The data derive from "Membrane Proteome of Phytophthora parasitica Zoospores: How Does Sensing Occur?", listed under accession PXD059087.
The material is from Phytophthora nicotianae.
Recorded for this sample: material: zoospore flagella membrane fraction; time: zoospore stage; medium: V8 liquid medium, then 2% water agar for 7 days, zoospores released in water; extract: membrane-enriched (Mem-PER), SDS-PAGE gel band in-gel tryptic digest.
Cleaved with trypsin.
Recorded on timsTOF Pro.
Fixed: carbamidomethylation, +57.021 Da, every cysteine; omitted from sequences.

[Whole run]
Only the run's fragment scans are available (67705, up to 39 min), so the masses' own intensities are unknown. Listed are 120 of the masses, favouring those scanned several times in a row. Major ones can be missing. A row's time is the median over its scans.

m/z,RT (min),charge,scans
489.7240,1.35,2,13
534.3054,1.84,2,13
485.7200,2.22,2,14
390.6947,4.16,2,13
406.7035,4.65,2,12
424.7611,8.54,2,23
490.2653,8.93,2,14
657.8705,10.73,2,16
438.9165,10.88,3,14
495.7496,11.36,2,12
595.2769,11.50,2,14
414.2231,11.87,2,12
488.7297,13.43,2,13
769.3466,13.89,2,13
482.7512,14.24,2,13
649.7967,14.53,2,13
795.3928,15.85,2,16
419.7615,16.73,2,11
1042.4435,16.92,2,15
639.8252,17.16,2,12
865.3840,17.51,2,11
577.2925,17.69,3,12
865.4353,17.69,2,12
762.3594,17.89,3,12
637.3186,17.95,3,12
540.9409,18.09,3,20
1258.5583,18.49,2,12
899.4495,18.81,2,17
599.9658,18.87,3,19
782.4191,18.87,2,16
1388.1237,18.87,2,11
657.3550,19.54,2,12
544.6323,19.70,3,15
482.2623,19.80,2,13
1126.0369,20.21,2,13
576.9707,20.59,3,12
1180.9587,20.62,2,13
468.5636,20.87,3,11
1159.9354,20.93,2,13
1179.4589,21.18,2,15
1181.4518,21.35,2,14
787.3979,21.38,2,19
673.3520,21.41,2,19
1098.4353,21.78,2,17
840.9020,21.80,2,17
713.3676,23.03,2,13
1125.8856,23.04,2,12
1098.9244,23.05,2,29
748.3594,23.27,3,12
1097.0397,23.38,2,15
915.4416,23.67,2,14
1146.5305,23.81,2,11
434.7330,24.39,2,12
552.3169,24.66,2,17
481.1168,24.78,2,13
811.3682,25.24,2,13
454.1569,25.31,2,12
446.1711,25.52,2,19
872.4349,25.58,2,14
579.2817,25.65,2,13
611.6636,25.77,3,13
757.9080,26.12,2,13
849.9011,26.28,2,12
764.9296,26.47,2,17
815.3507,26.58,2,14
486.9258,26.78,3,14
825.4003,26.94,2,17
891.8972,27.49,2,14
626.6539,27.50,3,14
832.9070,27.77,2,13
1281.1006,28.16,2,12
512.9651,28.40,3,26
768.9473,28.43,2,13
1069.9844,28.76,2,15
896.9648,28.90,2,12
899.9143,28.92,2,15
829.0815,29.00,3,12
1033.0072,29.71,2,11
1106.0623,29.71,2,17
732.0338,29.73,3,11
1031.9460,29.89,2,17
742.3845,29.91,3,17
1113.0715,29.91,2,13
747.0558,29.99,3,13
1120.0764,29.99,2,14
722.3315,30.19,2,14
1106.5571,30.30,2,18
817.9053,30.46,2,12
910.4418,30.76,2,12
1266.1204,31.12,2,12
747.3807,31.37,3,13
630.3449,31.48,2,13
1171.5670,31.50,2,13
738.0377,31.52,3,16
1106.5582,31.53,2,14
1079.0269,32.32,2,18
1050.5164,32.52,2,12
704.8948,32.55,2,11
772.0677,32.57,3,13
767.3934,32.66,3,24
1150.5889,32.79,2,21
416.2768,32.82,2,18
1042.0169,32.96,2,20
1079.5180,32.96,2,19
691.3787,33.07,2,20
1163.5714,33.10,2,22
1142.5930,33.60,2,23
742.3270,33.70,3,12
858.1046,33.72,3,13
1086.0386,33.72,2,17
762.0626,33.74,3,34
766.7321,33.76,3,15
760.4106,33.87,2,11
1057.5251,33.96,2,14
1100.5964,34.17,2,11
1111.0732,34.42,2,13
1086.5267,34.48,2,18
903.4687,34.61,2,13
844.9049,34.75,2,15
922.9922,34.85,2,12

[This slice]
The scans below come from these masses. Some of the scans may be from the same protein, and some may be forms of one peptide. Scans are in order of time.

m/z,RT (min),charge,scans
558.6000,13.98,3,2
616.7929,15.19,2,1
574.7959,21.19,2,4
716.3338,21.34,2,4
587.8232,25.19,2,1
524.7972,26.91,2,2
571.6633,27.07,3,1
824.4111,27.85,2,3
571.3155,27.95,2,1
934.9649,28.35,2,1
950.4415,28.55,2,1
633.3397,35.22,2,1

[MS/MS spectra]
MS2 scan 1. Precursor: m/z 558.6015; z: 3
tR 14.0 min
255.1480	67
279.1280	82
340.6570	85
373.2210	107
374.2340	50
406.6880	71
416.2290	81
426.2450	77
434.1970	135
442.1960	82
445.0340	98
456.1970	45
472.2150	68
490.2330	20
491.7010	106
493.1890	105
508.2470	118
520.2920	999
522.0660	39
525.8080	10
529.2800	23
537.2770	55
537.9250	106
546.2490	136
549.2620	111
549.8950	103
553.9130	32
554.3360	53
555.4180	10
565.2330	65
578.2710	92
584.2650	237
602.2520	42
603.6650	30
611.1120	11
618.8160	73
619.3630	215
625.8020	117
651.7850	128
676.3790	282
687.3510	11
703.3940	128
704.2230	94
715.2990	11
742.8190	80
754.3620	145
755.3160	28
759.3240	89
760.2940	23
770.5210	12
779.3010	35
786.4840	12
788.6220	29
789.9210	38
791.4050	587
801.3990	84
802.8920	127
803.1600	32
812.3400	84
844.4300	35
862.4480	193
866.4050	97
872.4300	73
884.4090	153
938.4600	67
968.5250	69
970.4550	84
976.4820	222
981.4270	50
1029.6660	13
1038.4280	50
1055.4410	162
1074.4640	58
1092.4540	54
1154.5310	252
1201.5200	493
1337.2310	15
Candidate: GGKDNEPNADGVFTPR
Reliability: 0.99
Protein: Uncharacterized protein (AM587_10016765, A0A0W8DVB8)
Annotation: 373.2210 (y3), 520.2920 (y4), 619.3630 (y5), 676.3790 (y6), 791.4050 (y7), 862.4480 (y8), 976.4820 (y9), 537.2770 (y10(2+)), 472.2150 (b5), 812.3400 (b8), 406.6880 (b8(2+)), 442.1960 (b9(2+)), 1055.4410 (b11), 255.1480 (y2-17), 844.4300 (y8-18), 340.6570 (b7-18(2+)), 1038.4280 (b11-17)

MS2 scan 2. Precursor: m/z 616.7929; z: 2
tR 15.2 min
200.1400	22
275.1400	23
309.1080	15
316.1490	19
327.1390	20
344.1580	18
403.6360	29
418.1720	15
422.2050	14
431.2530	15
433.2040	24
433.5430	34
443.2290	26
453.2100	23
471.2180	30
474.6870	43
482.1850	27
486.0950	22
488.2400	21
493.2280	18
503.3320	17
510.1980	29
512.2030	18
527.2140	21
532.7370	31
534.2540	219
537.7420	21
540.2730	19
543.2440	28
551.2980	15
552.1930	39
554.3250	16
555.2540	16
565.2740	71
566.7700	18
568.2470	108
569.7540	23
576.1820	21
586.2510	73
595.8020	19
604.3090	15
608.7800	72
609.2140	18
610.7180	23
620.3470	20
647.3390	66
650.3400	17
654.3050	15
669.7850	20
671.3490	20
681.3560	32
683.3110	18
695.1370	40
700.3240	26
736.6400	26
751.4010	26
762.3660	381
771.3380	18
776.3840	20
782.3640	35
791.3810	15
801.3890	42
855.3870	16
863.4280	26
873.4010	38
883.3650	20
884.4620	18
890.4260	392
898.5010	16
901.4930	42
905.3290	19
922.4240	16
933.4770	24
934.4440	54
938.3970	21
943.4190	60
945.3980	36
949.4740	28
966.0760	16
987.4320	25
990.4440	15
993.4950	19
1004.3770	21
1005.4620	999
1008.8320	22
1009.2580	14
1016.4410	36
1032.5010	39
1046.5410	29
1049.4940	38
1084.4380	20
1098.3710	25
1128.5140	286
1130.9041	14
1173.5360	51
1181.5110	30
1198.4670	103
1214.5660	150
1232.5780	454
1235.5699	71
Candidate: NLDQDITEER
Reliability: 0.99
Protein: Copper transport protein (L915_04883, W2HAH6)
Annotation: 433.2040 (y3), 534.2540 (y4), 647.3390 (y5), 762.3660 (y6), 890.4260 (y7), 1005.4620 (y8), 471.2180 (b4), 586.2510 (b5), 873.4010 (y7-17), 987.4320 (y8-18), 453.2100 (b4-18), 782.3640 (b7-18), 200.1400 (a2), 443.2290 (a4), 1232.5780 (precursor)

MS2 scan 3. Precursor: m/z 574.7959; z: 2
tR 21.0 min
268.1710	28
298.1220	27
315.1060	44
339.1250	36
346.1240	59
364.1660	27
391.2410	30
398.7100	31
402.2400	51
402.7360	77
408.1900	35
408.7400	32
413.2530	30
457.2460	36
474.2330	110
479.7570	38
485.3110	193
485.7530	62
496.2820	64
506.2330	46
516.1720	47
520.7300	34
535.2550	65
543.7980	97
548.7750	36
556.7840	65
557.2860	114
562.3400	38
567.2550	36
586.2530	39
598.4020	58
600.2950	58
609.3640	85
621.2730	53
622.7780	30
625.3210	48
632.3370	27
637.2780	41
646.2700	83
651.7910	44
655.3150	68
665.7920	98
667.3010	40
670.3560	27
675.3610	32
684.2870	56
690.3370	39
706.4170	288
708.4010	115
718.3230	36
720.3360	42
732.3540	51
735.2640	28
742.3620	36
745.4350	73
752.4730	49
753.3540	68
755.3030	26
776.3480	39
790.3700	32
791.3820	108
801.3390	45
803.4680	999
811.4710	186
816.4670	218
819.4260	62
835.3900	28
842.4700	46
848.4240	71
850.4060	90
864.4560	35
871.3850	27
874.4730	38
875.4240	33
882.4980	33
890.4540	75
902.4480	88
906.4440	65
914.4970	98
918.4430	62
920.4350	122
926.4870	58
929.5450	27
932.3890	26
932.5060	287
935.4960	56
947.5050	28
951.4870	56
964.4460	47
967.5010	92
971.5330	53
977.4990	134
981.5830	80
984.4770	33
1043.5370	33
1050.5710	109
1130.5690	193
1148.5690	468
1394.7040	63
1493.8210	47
Candidate: SEEPPITFTK
Reliability: 0.99
Protein: Cytochrome P450 86A2 (AM588_10010314, A0A0W8DU41)
Annotation: 496.2820 (y4), 609.3640 (y5), 706.4170 (y6), 803.4680 (y7), 402.2400 (y7(2+)), 932.5060 (y8), 346.1240 (b3), 914.4970 (y8-18), 1043.5370 (y9-18), 984.4770 (b9-18)

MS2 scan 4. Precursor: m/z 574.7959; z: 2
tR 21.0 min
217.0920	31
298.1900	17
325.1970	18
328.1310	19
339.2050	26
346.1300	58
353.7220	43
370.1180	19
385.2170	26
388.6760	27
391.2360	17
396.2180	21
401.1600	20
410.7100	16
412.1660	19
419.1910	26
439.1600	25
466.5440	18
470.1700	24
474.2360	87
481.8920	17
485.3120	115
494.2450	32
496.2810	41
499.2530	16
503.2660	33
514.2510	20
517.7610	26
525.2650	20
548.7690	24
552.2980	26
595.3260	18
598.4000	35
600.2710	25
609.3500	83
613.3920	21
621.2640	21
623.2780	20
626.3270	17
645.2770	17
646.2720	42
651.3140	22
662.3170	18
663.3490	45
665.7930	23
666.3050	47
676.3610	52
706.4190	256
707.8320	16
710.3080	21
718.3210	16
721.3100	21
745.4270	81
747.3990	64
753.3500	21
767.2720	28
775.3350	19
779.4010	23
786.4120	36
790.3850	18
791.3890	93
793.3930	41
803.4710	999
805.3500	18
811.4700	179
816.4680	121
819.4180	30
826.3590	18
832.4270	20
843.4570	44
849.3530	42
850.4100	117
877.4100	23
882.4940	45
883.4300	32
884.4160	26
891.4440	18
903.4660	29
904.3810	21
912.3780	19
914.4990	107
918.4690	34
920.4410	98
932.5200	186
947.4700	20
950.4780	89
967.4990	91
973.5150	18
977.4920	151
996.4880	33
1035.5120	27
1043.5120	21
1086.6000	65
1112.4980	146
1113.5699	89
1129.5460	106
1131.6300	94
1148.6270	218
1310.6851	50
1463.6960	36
Same precursor as scan 3 and at about the same time. The peaks in common include scan 3's b3, y4, y6, y7 and y8.
Candidate: SEEPPITFTK
Reliability: 0.99
Protein: Cytochrome P450 86A2 (AM588_10010314, A0A0W8DU41)
Annotation: 496.2810 (y4), 706.4190 (y6), 803.4710 (y7), 932.5200 (y8), 346.1300 (b3), 914.4990 (y8-18), 883.4300 (b8-18)

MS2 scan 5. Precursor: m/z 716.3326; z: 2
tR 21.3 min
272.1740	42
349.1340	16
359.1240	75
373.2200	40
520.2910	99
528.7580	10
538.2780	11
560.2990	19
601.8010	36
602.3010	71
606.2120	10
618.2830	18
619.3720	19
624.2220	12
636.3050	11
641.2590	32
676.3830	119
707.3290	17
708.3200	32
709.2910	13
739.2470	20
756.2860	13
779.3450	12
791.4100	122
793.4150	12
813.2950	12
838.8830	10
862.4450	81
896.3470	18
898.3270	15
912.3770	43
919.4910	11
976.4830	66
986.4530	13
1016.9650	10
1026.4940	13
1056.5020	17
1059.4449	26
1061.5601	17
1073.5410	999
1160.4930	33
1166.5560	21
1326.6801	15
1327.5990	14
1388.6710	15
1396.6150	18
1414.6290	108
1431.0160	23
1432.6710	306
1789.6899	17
Compared with scan 1, the neutral mass is about 242.13 Da lighter. The peaks in common include scan 1's y3, y4, y6, y7, y8 and y9. Shifted by that mass: scan 1's b11 to 813.2950 (b8 here).
Candidate: DNEPNADGVFTPR
Reliability: 0.99
Protein: Uncharacterized protein (AM587_10016765, A0A0W8DVB8)
Annotation: 272.1740 (y2), 373.2200 (y3), 520.2910 (y4), 676.3830 (y6), 791.4100 (y7), 862.4450 (y8), 976.4830 (y9), 1073.5410 (y10), 601.8010 (y11(2+)), 359.1240 (b3), 641.2590 (b6), 756.2860 (b7), 813.2950 (b8), 912.3770 (b9), 1059.4449 (b10), 1160.4930 (b11), 1056.5020 (y10-17), 528.7580 (y10-17(2+)), 624.2220 (b6-17), 739.2470 (b7-17), 707.3290 (precursor-18(2+))

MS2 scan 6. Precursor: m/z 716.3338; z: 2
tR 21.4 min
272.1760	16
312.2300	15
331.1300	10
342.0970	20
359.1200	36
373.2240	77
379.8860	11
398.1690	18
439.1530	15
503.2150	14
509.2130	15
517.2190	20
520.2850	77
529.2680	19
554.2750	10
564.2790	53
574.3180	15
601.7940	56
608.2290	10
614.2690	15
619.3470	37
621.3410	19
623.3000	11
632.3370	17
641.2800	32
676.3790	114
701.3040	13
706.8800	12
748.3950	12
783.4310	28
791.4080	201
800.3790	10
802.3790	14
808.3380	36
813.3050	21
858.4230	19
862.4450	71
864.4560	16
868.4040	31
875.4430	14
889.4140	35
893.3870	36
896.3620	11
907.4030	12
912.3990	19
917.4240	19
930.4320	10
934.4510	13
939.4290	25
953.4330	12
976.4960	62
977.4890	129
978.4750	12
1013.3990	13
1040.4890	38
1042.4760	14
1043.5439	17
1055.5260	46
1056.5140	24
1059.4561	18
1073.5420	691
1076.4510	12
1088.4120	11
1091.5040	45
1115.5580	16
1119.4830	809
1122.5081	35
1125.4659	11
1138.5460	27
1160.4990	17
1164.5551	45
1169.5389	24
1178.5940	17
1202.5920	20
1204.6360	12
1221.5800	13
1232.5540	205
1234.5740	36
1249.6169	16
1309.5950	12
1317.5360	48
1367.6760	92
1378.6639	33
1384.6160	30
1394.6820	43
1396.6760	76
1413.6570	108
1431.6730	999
The same precursor as scan 5 and at about the same time. The peaks in common include scan 5's y3, y4, y6, y7, y8, y9, y10 and y11(2+).
Candidate: DNEPNADGVFTPR
Reliability: 0.99
Protein: Uncharacterized protein (AM587_10016765, A0A0W8DVB8)
Annotation: 272.1760 (y2), 373.2240 (y3), 520.2850 (y4), 619.3470 (y5), 676.3790 (y6), 791.4080 (y7), 862.4450 (y8), 976.4960 (y9), 1073.5420 (y10), 1202.5920 (y11), 601.7940 (y11(2+)), 359.1200 (b3), 813.3050 (b8), 1059.4561 (b10), 1160.4990 (b11), 1055.5260 (y10-18), 1056.5140 (y10-17), 342.0970 (b3-17), 439.1530 (b4-17), 331.1300 (a3), 398.1690 (int PNAD)

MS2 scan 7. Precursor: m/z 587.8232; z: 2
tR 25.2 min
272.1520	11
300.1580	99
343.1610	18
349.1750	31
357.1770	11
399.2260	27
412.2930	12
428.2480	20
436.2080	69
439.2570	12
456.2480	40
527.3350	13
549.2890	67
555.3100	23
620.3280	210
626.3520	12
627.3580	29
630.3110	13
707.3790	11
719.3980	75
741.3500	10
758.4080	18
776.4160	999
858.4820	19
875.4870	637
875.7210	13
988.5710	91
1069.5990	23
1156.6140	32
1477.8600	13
Candidate: DALVGVAISSDK
Reliability: 0.99
Protein: Uncharacterized protein (AM587_10016765, A0A0W8DVB8)
Annotation: 349.1750 (y3), 436.2080 (y4), 549.2890 (y5), 620.3280 (y6), 719.3980 (y7), 776.4160 (y8), 875.4870 (y9), 988.5710 (y10), 300.1580 (b3), 399.2260 (b4), 456.2480 (b5), 555.3100 (b6), 626.3520 (b7), 758.4080 (y8-18)

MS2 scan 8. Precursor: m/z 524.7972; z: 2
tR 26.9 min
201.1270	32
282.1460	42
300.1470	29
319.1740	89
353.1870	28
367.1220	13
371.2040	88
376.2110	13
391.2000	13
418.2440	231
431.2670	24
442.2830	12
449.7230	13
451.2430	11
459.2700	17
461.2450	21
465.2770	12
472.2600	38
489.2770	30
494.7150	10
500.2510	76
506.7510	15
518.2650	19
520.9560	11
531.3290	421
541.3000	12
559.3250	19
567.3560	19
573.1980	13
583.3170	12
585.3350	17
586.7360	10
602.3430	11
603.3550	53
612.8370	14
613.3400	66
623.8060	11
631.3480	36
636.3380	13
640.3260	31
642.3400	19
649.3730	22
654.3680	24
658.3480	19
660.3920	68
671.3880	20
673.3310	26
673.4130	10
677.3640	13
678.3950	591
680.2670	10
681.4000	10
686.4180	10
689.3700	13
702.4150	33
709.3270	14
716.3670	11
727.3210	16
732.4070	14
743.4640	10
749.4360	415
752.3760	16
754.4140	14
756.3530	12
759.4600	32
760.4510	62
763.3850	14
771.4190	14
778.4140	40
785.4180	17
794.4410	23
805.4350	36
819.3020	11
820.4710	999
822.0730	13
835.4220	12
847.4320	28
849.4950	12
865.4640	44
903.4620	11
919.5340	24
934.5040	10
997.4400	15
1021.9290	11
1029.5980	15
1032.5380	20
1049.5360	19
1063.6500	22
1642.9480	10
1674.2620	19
Candidate: EVAAFLVGSR
Reliability: 0.99
Protein: MRH domain-containing protein (AM588_10009421, A0A0W8DUG8)
Annotation: 319.1740 (y3), 418.2440 (y4), 531.3290 (y5), 678.3950 (y6), 749.4360 (y7), 820.4710 (y8), 919.5340 (y9), 518.2650 (b5), 631.3480 (b6), 660.3920 (y6-18), 732.4070 (y7-17), 282.1460 (b3-18), 353.1870 (b4-18), 500.2510 (b5-18), 613.3400 (b6-18), 201.1270 (a2), 603.3550 (a6), 431.2670 (int AFLV)

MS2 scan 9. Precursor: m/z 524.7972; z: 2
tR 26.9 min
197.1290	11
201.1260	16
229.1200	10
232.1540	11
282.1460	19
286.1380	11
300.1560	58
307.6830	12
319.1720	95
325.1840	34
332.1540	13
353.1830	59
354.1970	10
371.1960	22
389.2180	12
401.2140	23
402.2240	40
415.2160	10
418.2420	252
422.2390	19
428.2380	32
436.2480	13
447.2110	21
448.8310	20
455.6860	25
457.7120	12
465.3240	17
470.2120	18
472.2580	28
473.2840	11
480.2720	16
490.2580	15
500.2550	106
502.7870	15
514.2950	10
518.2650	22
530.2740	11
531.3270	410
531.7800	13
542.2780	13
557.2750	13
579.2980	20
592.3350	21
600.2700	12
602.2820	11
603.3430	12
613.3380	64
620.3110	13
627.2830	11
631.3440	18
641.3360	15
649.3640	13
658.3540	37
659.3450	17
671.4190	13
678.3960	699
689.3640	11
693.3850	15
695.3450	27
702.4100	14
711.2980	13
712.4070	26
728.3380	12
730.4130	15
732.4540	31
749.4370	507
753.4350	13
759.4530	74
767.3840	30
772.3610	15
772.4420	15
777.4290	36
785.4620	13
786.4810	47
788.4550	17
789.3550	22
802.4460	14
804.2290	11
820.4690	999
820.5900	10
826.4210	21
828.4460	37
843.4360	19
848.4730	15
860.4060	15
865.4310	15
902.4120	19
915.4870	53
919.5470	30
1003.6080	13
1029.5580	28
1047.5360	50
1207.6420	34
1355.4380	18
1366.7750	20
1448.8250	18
The same precursor as scan 8 and at about the same time. Shared peaks include that scan's b6, y3, y4, y5, y6, y7, y8 and y9.
Candidate: EVAAFLVGSR
Reliability: 0.99
Protein: MRH domain-containing protein (AM588_10009421, A0A0W8DUG8)
Annotation: 319.1720 (y3), 418.2420 (y4), 531.3270 (y5), 678.3960 (y6), 749.4370 (y7), 820.4690 (y8), 919.5470 (y9), 229.1200 (b2), 300.1560 (b3), 371.1960 (b4), 518.2650 (b5), 631.3440 (b6), 730.4130 (b7), 401.2140 (y4-17), 514.2950 (y5-17), 802.4460 (y8-18), 402.2240 (y8-17(2+)), 282.1460 (b3-18), 353.1830 (b4-18), 500.2550 (b5-18), 613.3380 (b6-18), 712.4070 (b7-18), 201.1260 (a2), 389.2180 (int VAAF)

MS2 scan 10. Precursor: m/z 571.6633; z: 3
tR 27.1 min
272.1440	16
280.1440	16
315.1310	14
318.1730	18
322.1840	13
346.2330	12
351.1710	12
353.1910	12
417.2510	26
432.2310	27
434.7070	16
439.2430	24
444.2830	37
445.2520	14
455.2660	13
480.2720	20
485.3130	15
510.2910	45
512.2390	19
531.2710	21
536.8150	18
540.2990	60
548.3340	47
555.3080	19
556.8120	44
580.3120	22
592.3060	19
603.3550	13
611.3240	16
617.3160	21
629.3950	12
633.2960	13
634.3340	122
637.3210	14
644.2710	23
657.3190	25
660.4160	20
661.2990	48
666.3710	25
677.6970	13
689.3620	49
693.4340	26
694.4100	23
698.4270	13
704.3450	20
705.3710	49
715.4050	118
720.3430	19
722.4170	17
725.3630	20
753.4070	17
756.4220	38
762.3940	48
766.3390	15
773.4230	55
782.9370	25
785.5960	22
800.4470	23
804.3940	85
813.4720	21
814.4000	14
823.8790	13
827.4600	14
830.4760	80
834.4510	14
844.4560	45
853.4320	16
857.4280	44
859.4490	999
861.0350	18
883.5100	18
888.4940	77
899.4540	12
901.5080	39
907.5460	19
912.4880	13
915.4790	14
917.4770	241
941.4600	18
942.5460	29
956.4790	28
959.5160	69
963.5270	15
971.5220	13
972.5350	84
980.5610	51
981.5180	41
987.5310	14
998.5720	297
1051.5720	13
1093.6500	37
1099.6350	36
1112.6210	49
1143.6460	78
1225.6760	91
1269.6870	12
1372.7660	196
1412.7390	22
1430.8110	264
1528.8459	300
Candidate: LAVGFLNPANSGKPSIK
Reliability: 0.99
Protein: Uncharacterized protein (AM587_10016765, A0A0W8DVB8)
Annotation: 444.2830 (y4), 629.3950 (y6), 830.4760 (y8), 901.5080 (y9), 998.5720 (y10), 1112.6210 (y11), 556.8120 (y11(2+)), 1225.6760 (y12), 1372.7660 (y13), 1528.8459 (y15), 510.2910 (y15(3+)), 800.4470 (y16(2+)), 715.4050 (b7), 883.5100 (b9), 1269.6870 (b13), 698.4270 (y7-18), 980.5610 (y10-18), 981.5180 (y10-17), 1412.7390 (y14-17), 756.4220 (y15-17(2+)), 417.2510 (int VGFL)
Further peaks fit a co-eluting peptide: GIIPGAPQSFR, 2+, precursor 571.82. Ions: 634.3340 (y5), 705.3710 (y6), 762.3940 (y7), 859.4490 (y8)

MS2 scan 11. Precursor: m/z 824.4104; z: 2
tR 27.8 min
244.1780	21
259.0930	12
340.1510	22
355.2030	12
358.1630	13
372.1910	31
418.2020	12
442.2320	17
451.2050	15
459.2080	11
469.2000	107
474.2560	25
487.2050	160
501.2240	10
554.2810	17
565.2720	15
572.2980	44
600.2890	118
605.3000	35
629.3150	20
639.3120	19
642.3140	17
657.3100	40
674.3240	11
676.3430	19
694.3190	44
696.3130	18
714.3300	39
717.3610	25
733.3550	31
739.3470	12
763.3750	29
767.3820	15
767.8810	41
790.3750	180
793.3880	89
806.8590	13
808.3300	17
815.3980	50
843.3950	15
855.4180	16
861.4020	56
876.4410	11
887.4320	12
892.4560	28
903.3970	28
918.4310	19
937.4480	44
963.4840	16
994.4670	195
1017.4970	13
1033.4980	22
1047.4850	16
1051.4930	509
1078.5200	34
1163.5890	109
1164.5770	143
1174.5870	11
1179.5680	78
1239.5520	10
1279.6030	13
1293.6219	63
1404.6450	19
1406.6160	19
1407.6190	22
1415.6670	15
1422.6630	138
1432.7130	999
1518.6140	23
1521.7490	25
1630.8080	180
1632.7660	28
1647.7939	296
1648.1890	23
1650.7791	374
Candidate: NTPGVTDAVVEFNER
Reliability: 0.99
Protein: Copper transport protein (L915_04883, W2HAH6)
Annotation: 418.2020 (y3), 565.2720 (y4), 694.3190 (y5), 793.3880 (y6), 892.4560 (y7), 963.4840 (y8), 1078.5200 (y9), 1179.5680 (y10), 1432.7130 (y13), 767.3820 (y14(2+)), 855.4180 (b9), 815.3980 (precursor-18(2+)), 1647.7939 (precursor)
Further peaks fit a co-eluting peptide: EVEEIGGFGQMTQPK, 2+, precursor 825.39. Ions: 358.1630 (b3), 487.2050 (b4), 600.2890 (b5), 657.3100 (b6), 714.3300 (b7), 861.4020 (b8), 1163.5890 (y11)

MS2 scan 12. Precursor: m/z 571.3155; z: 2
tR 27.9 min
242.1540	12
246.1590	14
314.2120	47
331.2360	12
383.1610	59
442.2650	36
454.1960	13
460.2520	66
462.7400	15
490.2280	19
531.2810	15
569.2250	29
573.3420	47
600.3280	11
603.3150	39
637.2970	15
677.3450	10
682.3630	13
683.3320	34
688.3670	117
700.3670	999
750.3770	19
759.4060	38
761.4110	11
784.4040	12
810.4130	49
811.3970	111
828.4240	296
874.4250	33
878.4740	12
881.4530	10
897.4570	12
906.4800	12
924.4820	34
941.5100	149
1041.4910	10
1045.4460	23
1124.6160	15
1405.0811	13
Candidate: SLLQPLEDAR
Reliability: 0.99
Protein: MRH domain-containing protein (AM588_10009421, A0A0W8DUG8)
Annotation: 246.1590 (y2), 490.2280 (y4), 603.3150 (y5), 700.3670 (y6), 828.4240 (y7), 941.5100 (y8), 314.2120 (b3), 442.2650 (b4), 682.3630 (y6-18), 683.3320 (y6-17), 810.4130 (y7-18), 811.3970 (y7-17), 924.4820 (y8-17), 462.7400 (y8-17(2+)), 878.4740 (b8-18)

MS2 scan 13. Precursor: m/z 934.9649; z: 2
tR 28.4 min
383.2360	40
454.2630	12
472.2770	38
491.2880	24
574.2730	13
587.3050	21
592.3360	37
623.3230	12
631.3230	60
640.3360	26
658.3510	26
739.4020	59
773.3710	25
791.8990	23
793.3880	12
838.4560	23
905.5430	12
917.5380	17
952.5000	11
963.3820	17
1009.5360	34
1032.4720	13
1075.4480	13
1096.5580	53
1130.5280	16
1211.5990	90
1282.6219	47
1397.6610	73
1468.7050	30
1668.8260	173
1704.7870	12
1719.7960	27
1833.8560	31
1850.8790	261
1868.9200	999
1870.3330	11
Candidate: TVSIADADSGNVFTGSTVK
Reliability: 0.99
Protein: Uncharacterized protein (AM587_10016765, A0A0W8DVB8)
Annotation: 491.2880 (y5), 592.3360 (y6), 739.4020 (y7), 838.4560 (y8), 952.5000 (y9), 1009.5360 (y10), 1096.5580 (y11), 1211.5990 (y12), 1282.6219 (y13), 1397.6610 (y14), 1468.7050 (y15), 1668.8260 (y17), 472.2770 (b5), 587.3050 (b6), 658.3510 (b7), 773.3710 (b8), 1130.5280 (b12), 383.2360 (b4-18), 454.2630 (b5-18), 640.3360 (b7-18), 1704.7870 (b18-18)

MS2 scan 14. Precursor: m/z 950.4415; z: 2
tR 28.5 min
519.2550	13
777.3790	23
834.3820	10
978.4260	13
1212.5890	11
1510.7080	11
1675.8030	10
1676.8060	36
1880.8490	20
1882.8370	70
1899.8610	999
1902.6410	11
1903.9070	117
Candidate: PALSYDQFAMQETQDR
Reliability: 0.60
Close rivals: none of these 0.40
Protein: MRH domain-containing protein (AM588_10009421, A0A0W8DUG8), if the peptide is right
Annotation: 519.2550 (y4), 978.4260 (y8), 1899.8610 (precursor)

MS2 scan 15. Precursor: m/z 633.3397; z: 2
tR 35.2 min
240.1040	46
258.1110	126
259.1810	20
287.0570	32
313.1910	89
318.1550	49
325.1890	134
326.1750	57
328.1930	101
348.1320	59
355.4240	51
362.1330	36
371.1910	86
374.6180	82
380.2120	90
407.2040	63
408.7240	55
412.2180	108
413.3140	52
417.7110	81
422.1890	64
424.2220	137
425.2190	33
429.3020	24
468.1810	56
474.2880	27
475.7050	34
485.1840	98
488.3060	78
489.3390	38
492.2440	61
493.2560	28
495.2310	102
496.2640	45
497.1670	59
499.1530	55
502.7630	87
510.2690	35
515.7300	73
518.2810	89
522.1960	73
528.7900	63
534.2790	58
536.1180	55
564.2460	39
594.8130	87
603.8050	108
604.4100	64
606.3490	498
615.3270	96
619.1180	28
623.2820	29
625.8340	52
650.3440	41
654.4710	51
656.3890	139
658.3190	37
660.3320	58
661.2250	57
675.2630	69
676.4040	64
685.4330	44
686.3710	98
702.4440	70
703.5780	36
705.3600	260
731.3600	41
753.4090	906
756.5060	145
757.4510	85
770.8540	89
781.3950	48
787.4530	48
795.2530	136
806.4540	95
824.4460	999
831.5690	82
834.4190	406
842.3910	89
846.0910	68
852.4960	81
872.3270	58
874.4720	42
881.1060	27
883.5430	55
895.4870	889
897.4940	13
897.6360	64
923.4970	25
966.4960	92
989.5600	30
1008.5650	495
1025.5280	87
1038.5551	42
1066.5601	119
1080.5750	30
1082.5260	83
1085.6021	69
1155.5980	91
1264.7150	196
Candidate: EQLAAFLNFGR
Reliability: 0.99
Protein: MRH domain-containing protein (AM588_10009421, A0A0W8DUG8)
Annotation: 493.2560 (y4), 606.3490 (y5), 753.4090 (y6), 824.4460 (y7), 895.4870 (y8), 1008.5650 (y9), 258.1110 (b2), 371.1910 (b3), 660.3320 (b6), 496.2640 (y9-17(2+)), 240.1040 (b2-18), 424.2220 (b4-18), 313.1910 (int QLA)

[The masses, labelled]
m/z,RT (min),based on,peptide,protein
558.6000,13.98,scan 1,GGKDNEPNADGVFTPR,Uncharacterized protein (A0A0W8DVB8)
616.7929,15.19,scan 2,NLDQDITEER,Copper transport protein (W2HAH6)
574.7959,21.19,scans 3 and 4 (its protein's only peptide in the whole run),SEEPPITFTK,Cytochrome P450 86A2 (A0A0W8DU41) (rests on one peptide)
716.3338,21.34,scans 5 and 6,DNEPNADGVFTPR,Uncharacterized protein (A0A0W8DVB8)
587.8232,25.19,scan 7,DALVGVAISSDK,Uncharacterized protein (A0A0W8DVB8)
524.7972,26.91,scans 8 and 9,EVAAFLVGSR,MRH domain-containing protein (A0A0W8DUG8)
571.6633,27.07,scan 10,LAVGFLNPANSGKPSIK,Uncharacterized protein (A0A0W8DVB8)
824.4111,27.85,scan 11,NTPGVTDAVVEFNER,Copper transport protein (W2HAH6)
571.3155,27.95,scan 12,SLLQPLEDAR,MRH domain-containing protein (A0A0W8DUG8)
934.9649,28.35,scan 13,TVSIADADSGNVFTGSTVK,Uncharacterized protein (A0A0W8DVB8)
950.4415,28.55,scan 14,PALSYDQFAMQETQDR (uncertain),"MRH domain-containing protein (A0A0W8DUG8), if the peptide is right"
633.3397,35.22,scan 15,EQLAAFLNFGR,MRH domain-containing protein (A0A0W8DUG8)

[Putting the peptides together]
- Scans 1, 5, 6, 7, 10 and 13: 5 peptides of Uncharacterized protein (AM587_10016765, A0A0W8DVB8). These scans cover residues 2-17, 163-181, 435-451 and 588-599 of its 604 residues.
- Scans 2 and 11: 2 peptides of Copper transport protein (L915_04883, W2HAH6). These scans cover residues 369-378 and 412-426 of its 472 residues.
- Scans 8, 9, 12 and 15: 3 peptides of MRH domain-containing protein (AM588_10009421, A0A0W8DUG8). These scans cover residues 95-105, 254-263 and 283-292 of its 453 residues. Scan 14 may belong here too.